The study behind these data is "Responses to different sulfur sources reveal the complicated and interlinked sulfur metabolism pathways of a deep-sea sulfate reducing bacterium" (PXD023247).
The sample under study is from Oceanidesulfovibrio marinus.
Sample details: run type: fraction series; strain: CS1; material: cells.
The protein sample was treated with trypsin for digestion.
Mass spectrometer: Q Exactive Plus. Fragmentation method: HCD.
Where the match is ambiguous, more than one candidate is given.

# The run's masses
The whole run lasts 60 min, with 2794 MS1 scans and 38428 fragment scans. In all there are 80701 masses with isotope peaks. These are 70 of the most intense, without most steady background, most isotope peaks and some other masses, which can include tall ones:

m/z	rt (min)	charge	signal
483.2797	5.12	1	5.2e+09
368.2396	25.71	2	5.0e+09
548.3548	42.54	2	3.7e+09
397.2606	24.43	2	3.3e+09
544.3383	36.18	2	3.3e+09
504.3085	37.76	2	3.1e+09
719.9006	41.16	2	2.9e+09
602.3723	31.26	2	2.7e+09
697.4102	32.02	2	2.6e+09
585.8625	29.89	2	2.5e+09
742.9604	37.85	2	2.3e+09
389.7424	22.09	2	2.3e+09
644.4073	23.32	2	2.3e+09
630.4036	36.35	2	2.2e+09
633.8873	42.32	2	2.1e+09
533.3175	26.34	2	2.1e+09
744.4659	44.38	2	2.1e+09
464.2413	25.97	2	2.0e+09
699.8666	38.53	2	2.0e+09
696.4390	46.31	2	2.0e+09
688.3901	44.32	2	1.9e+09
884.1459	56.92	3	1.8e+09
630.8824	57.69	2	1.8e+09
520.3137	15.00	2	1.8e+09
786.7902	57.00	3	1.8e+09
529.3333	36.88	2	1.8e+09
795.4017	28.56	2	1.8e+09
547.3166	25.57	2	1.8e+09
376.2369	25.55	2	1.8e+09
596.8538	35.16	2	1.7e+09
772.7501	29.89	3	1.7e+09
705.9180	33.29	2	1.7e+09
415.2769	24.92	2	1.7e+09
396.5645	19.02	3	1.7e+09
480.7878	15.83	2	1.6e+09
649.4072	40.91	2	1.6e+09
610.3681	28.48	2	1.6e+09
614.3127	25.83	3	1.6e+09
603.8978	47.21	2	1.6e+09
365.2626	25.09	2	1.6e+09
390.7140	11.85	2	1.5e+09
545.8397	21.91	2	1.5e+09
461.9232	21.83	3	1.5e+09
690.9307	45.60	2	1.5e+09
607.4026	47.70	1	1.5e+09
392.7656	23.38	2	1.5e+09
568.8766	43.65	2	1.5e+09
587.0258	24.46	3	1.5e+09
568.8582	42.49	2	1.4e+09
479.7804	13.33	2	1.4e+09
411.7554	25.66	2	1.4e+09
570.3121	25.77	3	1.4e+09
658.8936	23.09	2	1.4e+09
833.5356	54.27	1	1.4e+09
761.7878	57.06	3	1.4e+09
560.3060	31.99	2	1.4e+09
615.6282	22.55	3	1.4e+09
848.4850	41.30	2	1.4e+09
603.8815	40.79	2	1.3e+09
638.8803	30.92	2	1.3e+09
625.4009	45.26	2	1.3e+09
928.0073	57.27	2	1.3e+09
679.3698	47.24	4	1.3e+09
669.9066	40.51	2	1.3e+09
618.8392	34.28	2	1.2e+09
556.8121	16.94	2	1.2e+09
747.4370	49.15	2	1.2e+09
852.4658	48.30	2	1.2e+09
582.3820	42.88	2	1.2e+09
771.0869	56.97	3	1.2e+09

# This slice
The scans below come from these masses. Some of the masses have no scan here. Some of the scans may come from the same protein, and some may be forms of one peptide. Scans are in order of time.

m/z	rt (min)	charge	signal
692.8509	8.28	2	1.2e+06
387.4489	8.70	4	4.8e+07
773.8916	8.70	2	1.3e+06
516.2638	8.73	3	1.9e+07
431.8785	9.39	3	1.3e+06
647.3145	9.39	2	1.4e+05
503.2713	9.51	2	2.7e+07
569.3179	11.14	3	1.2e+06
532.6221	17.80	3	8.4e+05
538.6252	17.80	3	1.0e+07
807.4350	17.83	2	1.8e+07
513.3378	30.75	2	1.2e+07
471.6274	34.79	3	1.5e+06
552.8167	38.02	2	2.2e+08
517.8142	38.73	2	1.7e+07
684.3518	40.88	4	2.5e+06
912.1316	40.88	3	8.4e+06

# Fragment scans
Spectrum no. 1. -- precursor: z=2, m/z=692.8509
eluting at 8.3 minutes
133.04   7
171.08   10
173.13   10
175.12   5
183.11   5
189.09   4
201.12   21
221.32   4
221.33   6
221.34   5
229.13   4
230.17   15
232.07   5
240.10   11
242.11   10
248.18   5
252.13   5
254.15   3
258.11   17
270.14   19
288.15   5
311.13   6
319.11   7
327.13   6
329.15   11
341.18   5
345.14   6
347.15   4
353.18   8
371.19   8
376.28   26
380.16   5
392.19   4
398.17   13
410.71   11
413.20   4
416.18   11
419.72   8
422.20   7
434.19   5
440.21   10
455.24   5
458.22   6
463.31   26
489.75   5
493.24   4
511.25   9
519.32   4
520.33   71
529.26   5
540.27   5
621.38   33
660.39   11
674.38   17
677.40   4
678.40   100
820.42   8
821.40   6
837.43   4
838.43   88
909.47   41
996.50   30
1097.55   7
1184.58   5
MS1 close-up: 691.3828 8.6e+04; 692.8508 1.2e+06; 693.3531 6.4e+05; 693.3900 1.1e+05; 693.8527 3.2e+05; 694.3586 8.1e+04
Assigned peaks: 133.04: imm C(cam) | 171.08: int ST-H2O | 173.13: a2 | 183.11: b2-H2O | 189.09: int ST | 201.12: b2 | 230.17: tag ion | 232.07: int AC[+57.0215] | 270.14: b3-H2O | 288.15: b3 | 319.11: int SAC[+57.0215] | 347.15: int STSA | 371.19: b4-H2O | 376.28: y1 | 410.71: y6-H2O^2 | 419.72: y6^2 | 455.24: y7^2 | 458.22: b5-H2O | 463.31: y2 | 489.75: y8-H2O^2 | 520.33: y3 | 529.26: b6-H2O | 540.27: y9-H2O^2 | 621.38: y4 | 660.39: y5-H2O | 678.40: y5 | 820.42: y6-H2O | 821.40: y6-NH3 | 838.43: y6 | 909.47: y7 | 996.50: y8 | 1097.55: y9 | 1184.58: y10
ID: LSSTSAC[+57.0215]GTGSK[+229.1629]
Reliability: near certain
Competing matches: none close
Source protein: SAM-dependent chlorinase/fluorinase (E8L03_14640, A0ABX6NKE0)

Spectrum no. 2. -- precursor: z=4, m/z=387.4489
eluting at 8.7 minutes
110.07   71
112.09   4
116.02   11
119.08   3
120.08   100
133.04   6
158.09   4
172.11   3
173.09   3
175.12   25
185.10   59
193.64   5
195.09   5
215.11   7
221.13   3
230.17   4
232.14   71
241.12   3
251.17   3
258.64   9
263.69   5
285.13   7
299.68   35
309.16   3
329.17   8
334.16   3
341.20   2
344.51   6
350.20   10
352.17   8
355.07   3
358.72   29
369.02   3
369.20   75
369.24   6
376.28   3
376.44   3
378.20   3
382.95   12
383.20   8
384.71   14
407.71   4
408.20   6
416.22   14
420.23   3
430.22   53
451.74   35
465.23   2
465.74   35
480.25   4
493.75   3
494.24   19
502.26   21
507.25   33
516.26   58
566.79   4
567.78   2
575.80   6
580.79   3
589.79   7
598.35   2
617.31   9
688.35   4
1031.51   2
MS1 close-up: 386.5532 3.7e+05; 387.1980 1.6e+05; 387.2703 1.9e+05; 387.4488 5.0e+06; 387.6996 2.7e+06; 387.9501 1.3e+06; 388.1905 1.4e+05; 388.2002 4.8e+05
Assigned peaks: 110.07: imm H | 112.09: imm R-NH3 | 120.08: imm F | 133.04: imm C(cam) | 158.09: y1-NH3 | 173.09: int AT | 175.12: y1 | 185.10: y3^2 | 193.64: b1^2 | 195.09: int HG | 215.11: y2-NH3 | 230.17: tag ion | 232.14: y2 | 258.64: y4^2 | 285.13: int FH | 299.68: b3^2 | 309.16: y5^2 | 341.20: b4-H2O^2 | 350.20: b4^2 | 352.17: y3-NH3 | 369.20: y3 | 382.95: precursor-H2O^4 | 383.20: precursor-H2O^4 iso1 | 430.22: b5^2 | 465.74: b6^2 | 507.25: b7-H2O^2 | 516.26: y4 | 580.79: b8-H2O^2 | 589.79: b8^2 | 598.35: b3 | 617.31: y5 | 688.35: y6 | 1031.51: b7
ID: [+229.1629]-RPDTC[+57.0215]ATFHGR
Reliability: near certain
Competing matches: none close
Source protein: SAM-dependent chlorinase/fluorinase (E8L03_14640, A0ABX6NKE0)

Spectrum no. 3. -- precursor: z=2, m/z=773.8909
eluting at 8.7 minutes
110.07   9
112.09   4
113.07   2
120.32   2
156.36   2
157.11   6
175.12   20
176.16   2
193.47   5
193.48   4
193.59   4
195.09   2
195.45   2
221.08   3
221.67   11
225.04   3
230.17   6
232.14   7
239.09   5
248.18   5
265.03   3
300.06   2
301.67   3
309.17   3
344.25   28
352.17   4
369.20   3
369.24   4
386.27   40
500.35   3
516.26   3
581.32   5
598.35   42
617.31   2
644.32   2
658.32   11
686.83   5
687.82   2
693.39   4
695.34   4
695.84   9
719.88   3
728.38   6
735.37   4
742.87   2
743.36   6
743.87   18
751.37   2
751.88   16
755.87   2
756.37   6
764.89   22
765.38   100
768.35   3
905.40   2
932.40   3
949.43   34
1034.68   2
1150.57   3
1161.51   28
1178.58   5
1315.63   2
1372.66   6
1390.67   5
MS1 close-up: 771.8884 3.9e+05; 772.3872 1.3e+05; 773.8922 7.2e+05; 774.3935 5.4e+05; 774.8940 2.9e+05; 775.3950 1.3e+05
The same neutral mass as scan 2, at another charge and at about the same time. Recurring here: that scan's b3, y1, y2, y3, y4 and y5.
Assigned peaks: 110.07: imm H | 112.09: imm R-NH3 | 157.11: y1-H2O | 175.12: y1 | 195.09: int HG | 230.17: tag ion | 232.14: y2 | 352.17: y3-NH3 | 369.20: y3 | 386.27: b1 | 516.26: y4 | 581.32: b3-NH3 | 598.35: b3 | 617.31: y5 | 658.32: b9^2 | 686.83: b10^2 | 764.89: precursor-H2O^2 | 765.38: precursor-NH3^2 | 932.40: y8-NH3 | 949.43: y8 | 1161.51: y10 | 1178.58: b8 | 1315.63: b9 | 1372.66: b10
ID: [+229.1629]-RPDTC[+57.0215]ATFHGR
Reliability: near certain
Competing matches: none close
Source protein: SAM-dependent chlorinase/fluorinase (E8L03_14640, A0ABX6NKE0)

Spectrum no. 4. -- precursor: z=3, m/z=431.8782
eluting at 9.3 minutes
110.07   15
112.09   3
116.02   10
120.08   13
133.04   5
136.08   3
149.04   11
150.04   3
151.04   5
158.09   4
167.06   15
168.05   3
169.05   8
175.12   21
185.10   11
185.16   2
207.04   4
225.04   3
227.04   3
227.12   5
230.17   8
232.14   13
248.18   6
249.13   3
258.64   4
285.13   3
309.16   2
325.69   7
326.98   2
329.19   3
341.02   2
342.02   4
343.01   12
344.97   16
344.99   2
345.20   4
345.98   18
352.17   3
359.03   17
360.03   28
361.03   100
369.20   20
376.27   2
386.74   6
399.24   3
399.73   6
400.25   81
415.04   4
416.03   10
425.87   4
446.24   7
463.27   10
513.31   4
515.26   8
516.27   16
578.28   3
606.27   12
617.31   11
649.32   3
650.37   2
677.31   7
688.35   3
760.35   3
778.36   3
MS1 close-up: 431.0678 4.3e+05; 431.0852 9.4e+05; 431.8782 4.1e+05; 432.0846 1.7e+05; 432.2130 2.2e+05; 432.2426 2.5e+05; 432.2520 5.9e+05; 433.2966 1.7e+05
Relative to scan 2, the neutral mass is about 253.15 Da lighter. Recurring here: scan 2's y2, y3, y3^2, y4, y4^2, y5, y5^2 and y6. Shifted by that mass: that scan's b3 to 345.20 (b1 here), b7 to 778.36 (b5 here).
Assigned peaks: 110.07: imm H | 112.09: imm R-NH3 | 120.08: imm F | 133.04: imm C(cam) | 158.09: y1-NH3 | 175.12: y1 | 185.10: y3^2 | 230.17: tag ion | 232.14: y2 | 258.64: y4^2 | 309.16: y5^2 | 345.20: b1 | 352.17: y3-NH3 | 369.20: y3 | 425.87: precursor-H2O^3 | 446.24: b2 | 516.27: y4 | 578.28: a3 | 606.27: b3 | 617.31: y5 | 649.32: a4 | 677.31: b4 | 688.35: y6 | 760.35: b5-H2O | 778.36: b5
ID: [+229.1629]-DTC[+57.0215]ATFHGR
Reliability: near certain
Competing matches: none close
Source protein: SAM-dependent chlorinase/fluorinase (E8L03_14640, A0ABX6NKE0)

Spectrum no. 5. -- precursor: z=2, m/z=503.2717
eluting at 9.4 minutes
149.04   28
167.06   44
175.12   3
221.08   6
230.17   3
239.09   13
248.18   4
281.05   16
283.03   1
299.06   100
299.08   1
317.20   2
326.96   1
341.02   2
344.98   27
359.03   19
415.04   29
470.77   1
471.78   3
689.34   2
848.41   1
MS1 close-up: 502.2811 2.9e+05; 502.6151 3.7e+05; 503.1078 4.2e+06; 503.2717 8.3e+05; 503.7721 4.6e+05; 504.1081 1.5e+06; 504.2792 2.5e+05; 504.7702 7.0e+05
Assigned peaks: 175.12: y1 | 230.17: tag ion | 317.20: b1 | 689.34: y6
ID: [+229.1629]-SPVC[+57.0215]GTR
Reliability: very likely
Competing matches: none close
Source protein: Gamma-glutamyltransferase family protein (E8L03_02690, A0ABX6NM64)

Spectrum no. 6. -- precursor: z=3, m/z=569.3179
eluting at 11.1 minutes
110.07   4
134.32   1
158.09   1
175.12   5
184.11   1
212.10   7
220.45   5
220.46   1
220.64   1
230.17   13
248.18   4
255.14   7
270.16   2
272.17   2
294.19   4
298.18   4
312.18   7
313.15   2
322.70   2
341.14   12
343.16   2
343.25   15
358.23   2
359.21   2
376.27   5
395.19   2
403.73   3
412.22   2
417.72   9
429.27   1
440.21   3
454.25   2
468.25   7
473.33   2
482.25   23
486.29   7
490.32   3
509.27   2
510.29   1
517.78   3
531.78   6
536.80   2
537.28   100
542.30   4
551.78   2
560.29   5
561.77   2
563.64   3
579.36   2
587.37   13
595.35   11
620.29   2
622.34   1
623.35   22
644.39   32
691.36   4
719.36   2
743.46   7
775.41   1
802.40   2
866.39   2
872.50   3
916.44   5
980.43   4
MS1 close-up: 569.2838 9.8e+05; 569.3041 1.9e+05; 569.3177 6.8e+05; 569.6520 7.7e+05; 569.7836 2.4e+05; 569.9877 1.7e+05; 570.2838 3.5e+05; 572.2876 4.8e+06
Assigned peaks: 110.07: imm H | 230.17: tag ion | 294.19: y3^2 | 312.18: b4^2 | 322.70: y4^2 | 341.14: int PNE | 343.16: int NEV | 358.23: b1 | 376.27: y1 | 417.72: b6^2 | 429.27: b2 | 440.21: int PNEV | 482.25: b7^2 | 486.29: b3 | 490.32: y2 | 531.78: b8^2 | 542.30: y8^2 | 551.78: b9-NH3^2 | 560.29: b9^2 | 563.64: precursor-NH3^3 | 587.37: y3 | 595.35: a4 | 623.35: b4 | 644.39: y4 | 743.46: y5 | 872.50: y6
ID: [+229.1629]-QAGHPNEVGPNK[+229.1629]
Reliability: near certain
Competing matches: none close
Source protein: Gamma-glutamyltransferase family protein (E8L03_02690, A0ABX6NM64)

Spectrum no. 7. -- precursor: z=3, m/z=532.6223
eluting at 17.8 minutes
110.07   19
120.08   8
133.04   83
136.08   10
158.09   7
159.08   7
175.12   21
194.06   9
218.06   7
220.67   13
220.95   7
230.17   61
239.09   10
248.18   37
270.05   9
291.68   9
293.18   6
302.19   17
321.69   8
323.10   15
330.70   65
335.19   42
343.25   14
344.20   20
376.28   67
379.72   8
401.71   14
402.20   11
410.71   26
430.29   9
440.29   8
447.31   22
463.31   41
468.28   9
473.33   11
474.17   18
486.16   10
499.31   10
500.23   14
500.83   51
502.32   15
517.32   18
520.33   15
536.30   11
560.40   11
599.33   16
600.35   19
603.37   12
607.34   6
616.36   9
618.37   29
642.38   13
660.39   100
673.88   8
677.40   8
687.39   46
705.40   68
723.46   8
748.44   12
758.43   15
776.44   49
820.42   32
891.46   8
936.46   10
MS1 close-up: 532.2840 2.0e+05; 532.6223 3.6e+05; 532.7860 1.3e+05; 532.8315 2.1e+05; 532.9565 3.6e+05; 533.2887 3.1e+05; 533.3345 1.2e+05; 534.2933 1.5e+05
Assigned peaks: none made
ID: none found

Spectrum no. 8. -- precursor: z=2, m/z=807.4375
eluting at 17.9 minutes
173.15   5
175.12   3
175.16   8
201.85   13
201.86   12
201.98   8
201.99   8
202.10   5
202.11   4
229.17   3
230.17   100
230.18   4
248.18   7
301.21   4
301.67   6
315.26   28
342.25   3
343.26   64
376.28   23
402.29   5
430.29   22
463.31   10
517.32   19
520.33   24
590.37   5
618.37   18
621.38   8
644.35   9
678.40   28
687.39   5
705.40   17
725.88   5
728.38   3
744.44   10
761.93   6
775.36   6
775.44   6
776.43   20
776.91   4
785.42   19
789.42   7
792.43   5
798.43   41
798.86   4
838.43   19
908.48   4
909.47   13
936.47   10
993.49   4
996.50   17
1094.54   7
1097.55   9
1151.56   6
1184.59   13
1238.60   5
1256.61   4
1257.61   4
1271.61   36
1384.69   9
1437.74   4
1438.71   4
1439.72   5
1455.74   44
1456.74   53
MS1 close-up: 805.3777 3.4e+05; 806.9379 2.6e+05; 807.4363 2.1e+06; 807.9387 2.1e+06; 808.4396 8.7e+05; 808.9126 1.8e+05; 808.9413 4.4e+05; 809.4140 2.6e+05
Relative to scan 1, this peptide measures about 229.17 Da heavier. Recurring here: that scan's y3, y4, y5, y6, y7, y8, y9 and y10. Moved by the same mass: that scan's b2 to 430.29, b3 to 517.32.
Assigned peaks: 230.17: tag ion | 315.26: a1 | 343.26: b1 | 376.28: y1 | 402.29: a2 | 430.29: b2 | 463.31: y2 | 517.32: b3 | 520.33: y3 | 590.37: a4 | 618.37: b4 | 621.38: y4 | 678.40: y5 | 687.39: b5-H2O | 705.40: b5 | 798.43: precursor-H2O^2 | 838.43: y6 | 908.48: a7 | 909.47: y7 | 936.47: b7 | 993.49: b8 | 996.50: y8 | 1094.54: b9 | 1097.55: y9 | 1151.56: b10 | 1184.59: y10 | 1238.60: b11 | 1271.61: y11
ID: [+229.1629]-LSSTSAC[+57.0215]GTGSK[+229.1629]
Reliability: very likely
Competing matches: none close
Source protein: SAM-dependent chlorinase/fluorinase (E8L03_14640, A0ABX6NKE0)

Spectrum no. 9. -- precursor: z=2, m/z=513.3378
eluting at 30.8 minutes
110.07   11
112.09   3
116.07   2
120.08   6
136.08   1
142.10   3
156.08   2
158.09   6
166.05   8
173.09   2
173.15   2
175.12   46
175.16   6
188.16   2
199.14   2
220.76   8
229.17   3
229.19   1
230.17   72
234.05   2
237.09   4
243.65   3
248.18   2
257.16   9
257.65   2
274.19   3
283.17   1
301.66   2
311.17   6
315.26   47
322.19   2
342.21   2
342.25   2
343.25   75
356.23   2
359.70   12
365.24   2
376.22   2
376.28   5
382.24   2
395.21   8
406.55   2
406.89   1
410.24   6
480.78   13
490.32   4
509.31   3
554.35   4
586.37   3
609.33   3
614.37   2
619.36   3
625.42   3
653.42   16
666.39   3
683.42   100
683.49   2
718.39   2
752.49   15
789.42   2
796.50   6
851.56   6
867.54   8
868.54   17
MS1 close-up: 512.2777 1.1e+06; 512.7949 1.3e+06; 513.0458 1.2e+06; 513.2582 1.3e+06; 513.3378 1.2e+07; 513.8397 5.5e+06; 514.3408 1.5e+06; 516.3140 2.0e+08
Assigned peaks: 112.09: imm R-NH3 | 158.09: y1-NH3 | 175.12: y1 | 199.14: int VV | 230.17: tag ion | 257.16: y2-NH3 | 274.19: y2 | 311.17: int PGGV | 315.26: a1 | 342.21: y7^2 | 343.25: b1 | 356.23: y3-NH3 | 410.24: int PGGVV | 509.31: int PGGVVV | 554.35: b4 | 586.37: y6 | 625.42: a5 | 653.42: b5 | 666.39: y7-NH3 | 683.42: y7 | 752.49: b6 | 851.56: b7
ID: [+229.1629]-IPGGVVVR
Reliability: very likely
Competing matches: none close
Source protein: Aliphatic sulfonate ABC transporter (DQK91_10350, A0A6P1ZJ64)

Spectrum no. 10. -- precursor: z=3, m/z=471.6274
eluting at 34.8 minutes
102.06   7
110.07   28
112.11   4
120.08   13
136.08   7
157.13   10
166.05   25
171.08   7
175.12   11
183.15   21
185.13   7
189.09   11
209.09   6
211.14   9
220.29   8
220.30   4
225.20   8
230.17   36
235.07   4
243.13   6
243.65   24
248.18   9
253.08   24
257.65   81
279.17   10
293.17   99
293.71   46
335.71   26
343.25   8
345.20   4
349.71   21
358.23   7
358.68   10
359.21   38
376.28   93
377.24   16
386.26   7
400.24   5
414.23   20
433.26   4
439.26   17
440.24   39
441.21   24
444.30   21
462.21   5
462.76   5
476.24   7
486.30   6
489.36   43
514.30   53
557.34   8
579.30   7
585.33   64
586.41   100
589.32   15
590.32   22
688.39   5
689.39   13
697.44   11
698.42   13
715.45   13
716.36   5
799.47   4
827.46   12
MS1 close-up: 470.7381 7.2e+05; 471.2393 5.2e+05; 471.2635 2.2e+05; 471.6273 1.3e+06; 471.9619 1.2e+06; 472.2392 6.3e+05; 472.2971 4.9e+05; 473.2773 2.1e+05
Assigned peaks: 102.06: imm E | 110.07: imm H | 120.08: imm F | 157.13: int AL-CO | 183.15: int PL-CO | 185.13: int AL | 211.14: int PL | 230.17: tag ion | 243.13: int LE | 257.65: b2^2 | 293.17: b3^2 | 293.71: y3^2 | 349.71: b4^2 | 358.23: y4^2 | 376.28: y1 | 377.24: b1 | 414.23: b5^2 | 462.76: b6^2 | 486.30: a2 | 489.36: y2 | 514.30: b2 | 557.34: a3 | 585.33: b3 | 586.41: y3 | 697.44: y4-H2O | 698.42: b4 | 715.45: y4 | 799.47: a5 | 827.46: b5
ID: [+229.1629]-FHALEPLK[+229.1629]
Reliability: near certain
Competing matches: none close
Source protein: DUF4350 domain-containing protein (E8L03_00245, A0ABX6NCA4)

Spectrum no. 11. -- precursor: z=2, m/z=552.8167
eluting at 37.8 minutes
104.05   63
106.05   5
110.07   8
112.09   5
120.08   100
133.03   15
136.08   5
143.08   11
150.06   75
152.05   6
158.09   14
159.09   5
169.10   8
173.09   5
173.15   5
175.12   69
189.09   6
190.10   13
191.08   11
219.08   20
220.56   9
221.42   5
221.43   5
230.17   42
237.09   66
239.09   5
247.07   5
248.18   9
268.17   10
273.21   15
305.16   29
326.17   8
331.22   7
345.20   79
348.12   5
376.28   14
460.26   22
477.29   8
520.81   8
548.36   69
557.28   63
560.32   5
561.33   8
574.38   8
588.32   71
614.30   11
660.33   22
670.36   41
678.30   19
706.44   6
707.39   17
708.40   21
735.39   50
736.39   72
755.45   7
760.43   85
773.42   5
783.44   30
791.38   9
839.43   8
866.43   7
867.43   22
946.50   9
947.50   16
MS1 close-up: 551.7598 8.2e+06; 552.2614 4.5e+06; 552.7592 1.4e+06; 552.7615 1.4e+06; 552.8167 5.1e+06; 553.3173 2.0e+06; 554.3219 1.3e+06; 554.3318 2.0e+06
Assigned peaks: 112.09: imm R-NH3 | 120.08: imm F | 158.09: y1-NH3 | 175.12: y1 | 230.17: tag ion | 305.16: y2-NH3 | 326.17: int PDL | 345.20: b1 | 548.36: y4 | 557.28: b3 | 670.36: b4 | 755.45: a5 | 760.43: y6 | 783.44: b5
ID: [+229.1629]-DPDLIFR
Reliability: very likely
Competing matches: none close
Source protein: Gamma-glutamyltransferase family protein (E8L03_02690, A0ABX6NM64)

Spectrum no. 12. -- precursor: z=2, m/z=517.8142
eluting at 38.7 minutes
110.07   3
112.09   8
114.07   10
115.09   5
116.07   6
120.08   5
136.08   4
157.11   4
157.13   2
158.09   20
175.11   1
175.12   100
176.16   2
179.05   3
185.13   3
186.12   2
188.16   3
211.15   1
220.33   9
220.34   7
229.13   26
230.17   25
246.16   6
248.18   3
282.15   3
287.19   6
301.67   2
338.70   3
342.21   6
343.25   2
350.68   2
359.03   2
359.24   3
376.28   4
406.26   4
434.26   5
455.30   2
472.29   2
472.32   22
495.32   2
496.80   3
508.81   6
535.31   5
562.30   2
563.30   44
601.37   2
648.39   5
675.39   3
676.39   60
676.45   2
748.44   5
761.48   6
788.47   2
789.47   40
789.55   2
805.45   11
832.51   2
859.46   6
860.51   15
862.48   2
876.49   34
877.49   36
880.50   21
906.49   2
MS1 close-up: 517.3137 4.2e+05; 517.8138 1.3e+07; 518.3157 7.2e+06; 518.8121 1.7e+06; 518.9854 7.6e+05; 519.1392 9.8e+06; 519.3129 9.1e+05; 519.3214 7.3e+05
Assigned peaks: 112.09: imm R-NH3 | 120.08: imm F | 157.11: y1-H2O | 157.13: int LA-CO | 158.09: y1-NH3 | 175.12: y1 | 185.13: int LA | 229.13: y2-NH3 | 230.17: tag ion | 246.16: y2 | 287.19: b1 | 342.21: y3-NH3 | 359.24: y3 | 406.26: a2 | 434.26: b2 | 455.30: y4-NH3 | 472.32: y4 | 508.81: precursor-H2O^2 | 535.31: a3 | 563.30: b3 | 601.37: y5 | 648.39: a4 | 676.39: b4 | 748.44: y6 | 761.48: a5 | 789.47: b5 | 832.51: a6 | 860.51: b6
ID: [+229.1629]-GFELLAR
Reliability: near certain
Competing matches: none close
Source protein: FUSC family protein (E8L03_10350, A0ABX6NFB6)

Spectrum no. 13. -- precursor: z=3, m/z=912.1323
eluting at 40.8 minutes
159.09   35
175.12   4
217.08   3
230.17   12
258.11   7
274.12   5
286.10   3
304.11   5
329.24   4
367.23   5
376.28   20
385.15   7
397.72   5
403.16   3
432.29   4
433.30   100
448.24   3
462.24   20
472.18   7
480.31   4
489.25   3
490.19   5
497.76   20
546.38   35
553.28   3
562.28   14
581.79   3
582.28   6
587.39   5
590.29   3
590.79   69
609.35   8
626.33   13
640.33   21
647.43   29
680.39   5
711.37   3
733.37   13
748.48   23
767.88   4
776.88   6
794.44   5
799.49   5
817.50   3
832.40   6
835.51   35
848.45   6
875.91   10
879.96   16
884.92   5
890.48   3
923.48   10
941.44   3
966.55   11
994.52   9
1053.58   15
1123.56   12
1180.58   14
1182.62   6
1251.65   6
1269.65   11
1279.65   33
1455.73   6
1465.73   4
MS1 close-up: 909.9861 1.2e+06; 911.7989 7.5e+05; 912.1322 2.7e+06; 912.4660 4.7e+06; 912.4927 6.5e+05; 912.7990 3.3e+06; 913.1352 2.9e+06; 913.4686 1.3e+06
Assigned peaks: 159.09: imm W | 217.08: int SE | 230.17: tag ion | 258.11: int AEG | 274.12: int WS | 286.10: int SES-H2O | 304.11: int SES | 367.23: b1 | 376.28: y1 | 385.15: int WSE-H2O | 397.72: b5^2 | 403.16: int WSE | 433.30: y2 | 462.24: b6^2 | 480.31: b2 | 489.25: b7-NH3^2 | 490.19: int WSES | 497.76: b7^2 | 546.38: y3 | 553.28: b8-H2O^2 | 562.28: b8^2 | 581.79: b9-H2O^2 | 582.28: b9-NH3^2 | 590.79: b9^2 | 609.35: b3 | 626.33: y10-H2O^2 | 640.33: b10^2 | 647.43: y4 | 680.39: b4 | 733.37: b11^2 | 748.48: y5 | 767.88: b12-H2O^2 | 776.88: b12^2 | 794.44: b5 | 817.50: y6-H2O | 832.40: b13-H2O^2 | 835.51: y6 | 875.91: b14-H2O^2 | 884.92: b14^2 | 923.48: b6 | 941.44: b15-H2O^2 | 966.55: y7 | 994.52: b7 | 1053.58: y8 | 1123.56: b8 | 1180.58: b9 | 1182.62: y9 | 1251.65: y10-H2O | 1269.65: y10 | 1279.65: b10 | 1455.73: y11 | 1465.73: b11
ID: [+229.1629]-HLEANEAEGVWSESMSTTLGK[+229.1629]
Reliability: near certain
Competing matches: none close
Source protein: Gamma-glutamyltransferase family protein (E8L03_02690, A0ABX6NM64)

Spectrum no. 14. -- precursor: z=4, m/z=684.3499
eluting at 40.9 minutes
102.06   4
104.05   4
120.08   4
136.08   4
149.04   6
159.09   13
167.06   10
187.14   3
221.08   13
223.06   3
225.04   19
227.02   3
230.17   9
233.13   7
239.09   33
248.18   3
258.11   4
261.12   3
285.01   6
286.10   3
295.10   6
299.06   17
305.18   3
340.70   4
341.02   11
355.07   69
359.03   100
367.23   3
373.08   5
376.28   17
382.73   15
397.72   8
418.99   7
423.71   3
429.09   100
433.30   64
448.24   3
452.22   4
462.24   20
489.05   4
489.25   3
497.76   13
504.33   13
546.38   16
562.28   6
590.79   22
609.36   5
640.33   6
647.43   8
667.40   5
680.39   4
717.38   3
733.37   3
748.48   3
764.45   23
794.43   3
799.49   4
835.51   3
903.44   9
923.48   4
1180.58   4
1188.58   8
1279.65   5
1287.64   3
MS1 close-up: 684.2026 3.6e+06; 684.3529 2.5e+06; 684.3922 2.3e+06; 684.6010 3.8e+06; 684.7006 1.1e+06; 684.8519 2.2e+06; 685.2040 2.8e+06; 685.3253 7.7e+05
Same neutral mass as scan 13, in a different charge state and at about the same time. Recurring here: scan 13's b10^2, b11^2, y1, y2, y3, y4, y5 and y6.
Assigned peaks: 102.06: imm E | 104.05: imm M | 159.09: imm W | 230.17: tag ion | 258.11: int AEG | 305.18: b3^2 | 340.70: b4^2 | 367.23: b1 | 376.28: y1 | 397.72: b5^2 | 433.30: y2 | 462.24: b6^2 | 489.25: b7-NH3^2 | 497.76: b7^2 | 546.38: y3 | 562.28: b8^2 | 590.79: b9^2 | 609.36: b3 | 640.33: b10^2 | 647.43: y4 | 680.39: b4 | 733.37: b11^2 | 748.48: y5 | 794.43: b5 | 835.51: y6 | 923.48: b6 | 1180.58: b9 | 1279.65: b10
ID: [+229.1629]-HLEANEAEGVWSESMSTTLGK[+229.1629]
Reliability: near certain
Competing matches: none close
Source protein: Gamma-glutamyltransferase family protein (E8L03_02690, A0ABX6NM64)

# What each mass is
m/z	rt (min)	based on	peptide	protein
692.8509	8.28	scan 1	LSSTSAC[+57.0215]GTGSK[+229.1629]	SAM-dependent chlorinase/fluorinase (A0ABX6NKE0)
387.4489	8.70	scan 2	[+229.1629]-RPDTC[+57.0215]ATFHGR	SAM-dependent chlorinase/fluorinase (A0ABX6NKE0)
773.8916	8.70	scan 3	[+229.1629]-RPDTC[+57.0215]ATFHGR	SAM-dependent chlorinase/fluorinase (A0ABX6NKE0)
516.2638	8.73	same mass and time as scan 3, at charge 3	[+229.1629]-RPDTC[+57.0215]ATFHGR	SAM-dependent chlorinase/fluorinase (A0ABX6NKE0)
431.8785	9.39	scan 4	[+229.1629]-DTC[+57.0215]ATFHGR	SAM-dependent chlorinase/fluorinase (A0ABX6NKE0)
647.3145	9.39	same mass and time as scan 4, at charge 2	[+229.1629]-DTC[+57.0215]ATFHGR	SAM-dependent chlorinase/fluorinase (A0ABX6NKE0)
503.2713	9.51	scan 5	[+229.1629]-SPVC[+57.0215]GTR	Gamma-glutamyltransferase family protein (A0ABX6NM64)
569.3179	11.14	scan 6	[+229.1629]-QAGHPNEVGPNK[+229.1629]	Gamma-glutamyltransferase family protein (A0ABX6NM64)
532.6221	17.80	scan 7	unassigned	-
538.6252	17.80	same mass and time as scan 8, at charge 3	[+229.1629]-LSSTSAC[+57.0215]GTGSK[+229.1629]	SAM-dependent chlorinase/fluorinase (A0ABX6NKE0)
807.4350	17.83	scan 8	[+229.1629]-LSSTSAC[+57.0215]GTGSK[+229.1629]	SAM-dependent chlorinase/fluorinase (A0ABX6NKE0)
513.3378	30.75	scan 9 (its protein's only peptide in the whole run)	[+229.1629]-IPGGVVVR	Aliphatic sulfonate ABC transporter (A0A6P1ZJ64) (rests on one peptide)
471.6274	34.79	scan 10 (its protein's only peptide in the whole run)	[+229.1629]-FHALEPLK[+229.1629]	DUF4350 domain-containing protein (A0ABX6NCA4) (rests on one peptide)
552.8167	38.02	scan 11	[+229.1629]-DPDLIFR	Gamma-glutamyltransferase family protein (A0ABX6NM64)
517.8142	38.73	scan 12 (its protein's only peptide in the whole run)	[+229.1629]-GFELLAR	FUSC family protein (A0ABX6NFB6) (rests on one peptide)
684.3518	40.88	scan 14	[+229.1629]-HLEANEAEGVWSESMSTTLGK[+229.1629]	Gamma-glutamyltransferase family protein (A0ABX6NM64)
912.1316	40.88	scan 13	[+229.1629]-HLEANEAEGVWSESMSTTLGK[+229.1629]	Gamma-glutamyltransferase family protein (A0ABX6NM64)

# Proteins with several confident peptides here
- Scans 1, 2, 3, 4 and 8: 3 peptides of SAM-dependent chlorinase/fluorinase (E8L03_14640, A0ABX6NKE0). These scans cover residues 119-129 and 275-286 of its 286 residues.
- Scans 5, 6, 11, 13 and 14: 4 peptides of Gamma-glutamyltransferase family protein (E8L03_02690, A0ABX6NM64). These scans cover residues 5-11, 15-21, 241-261 and 410-421 of its 555 residues.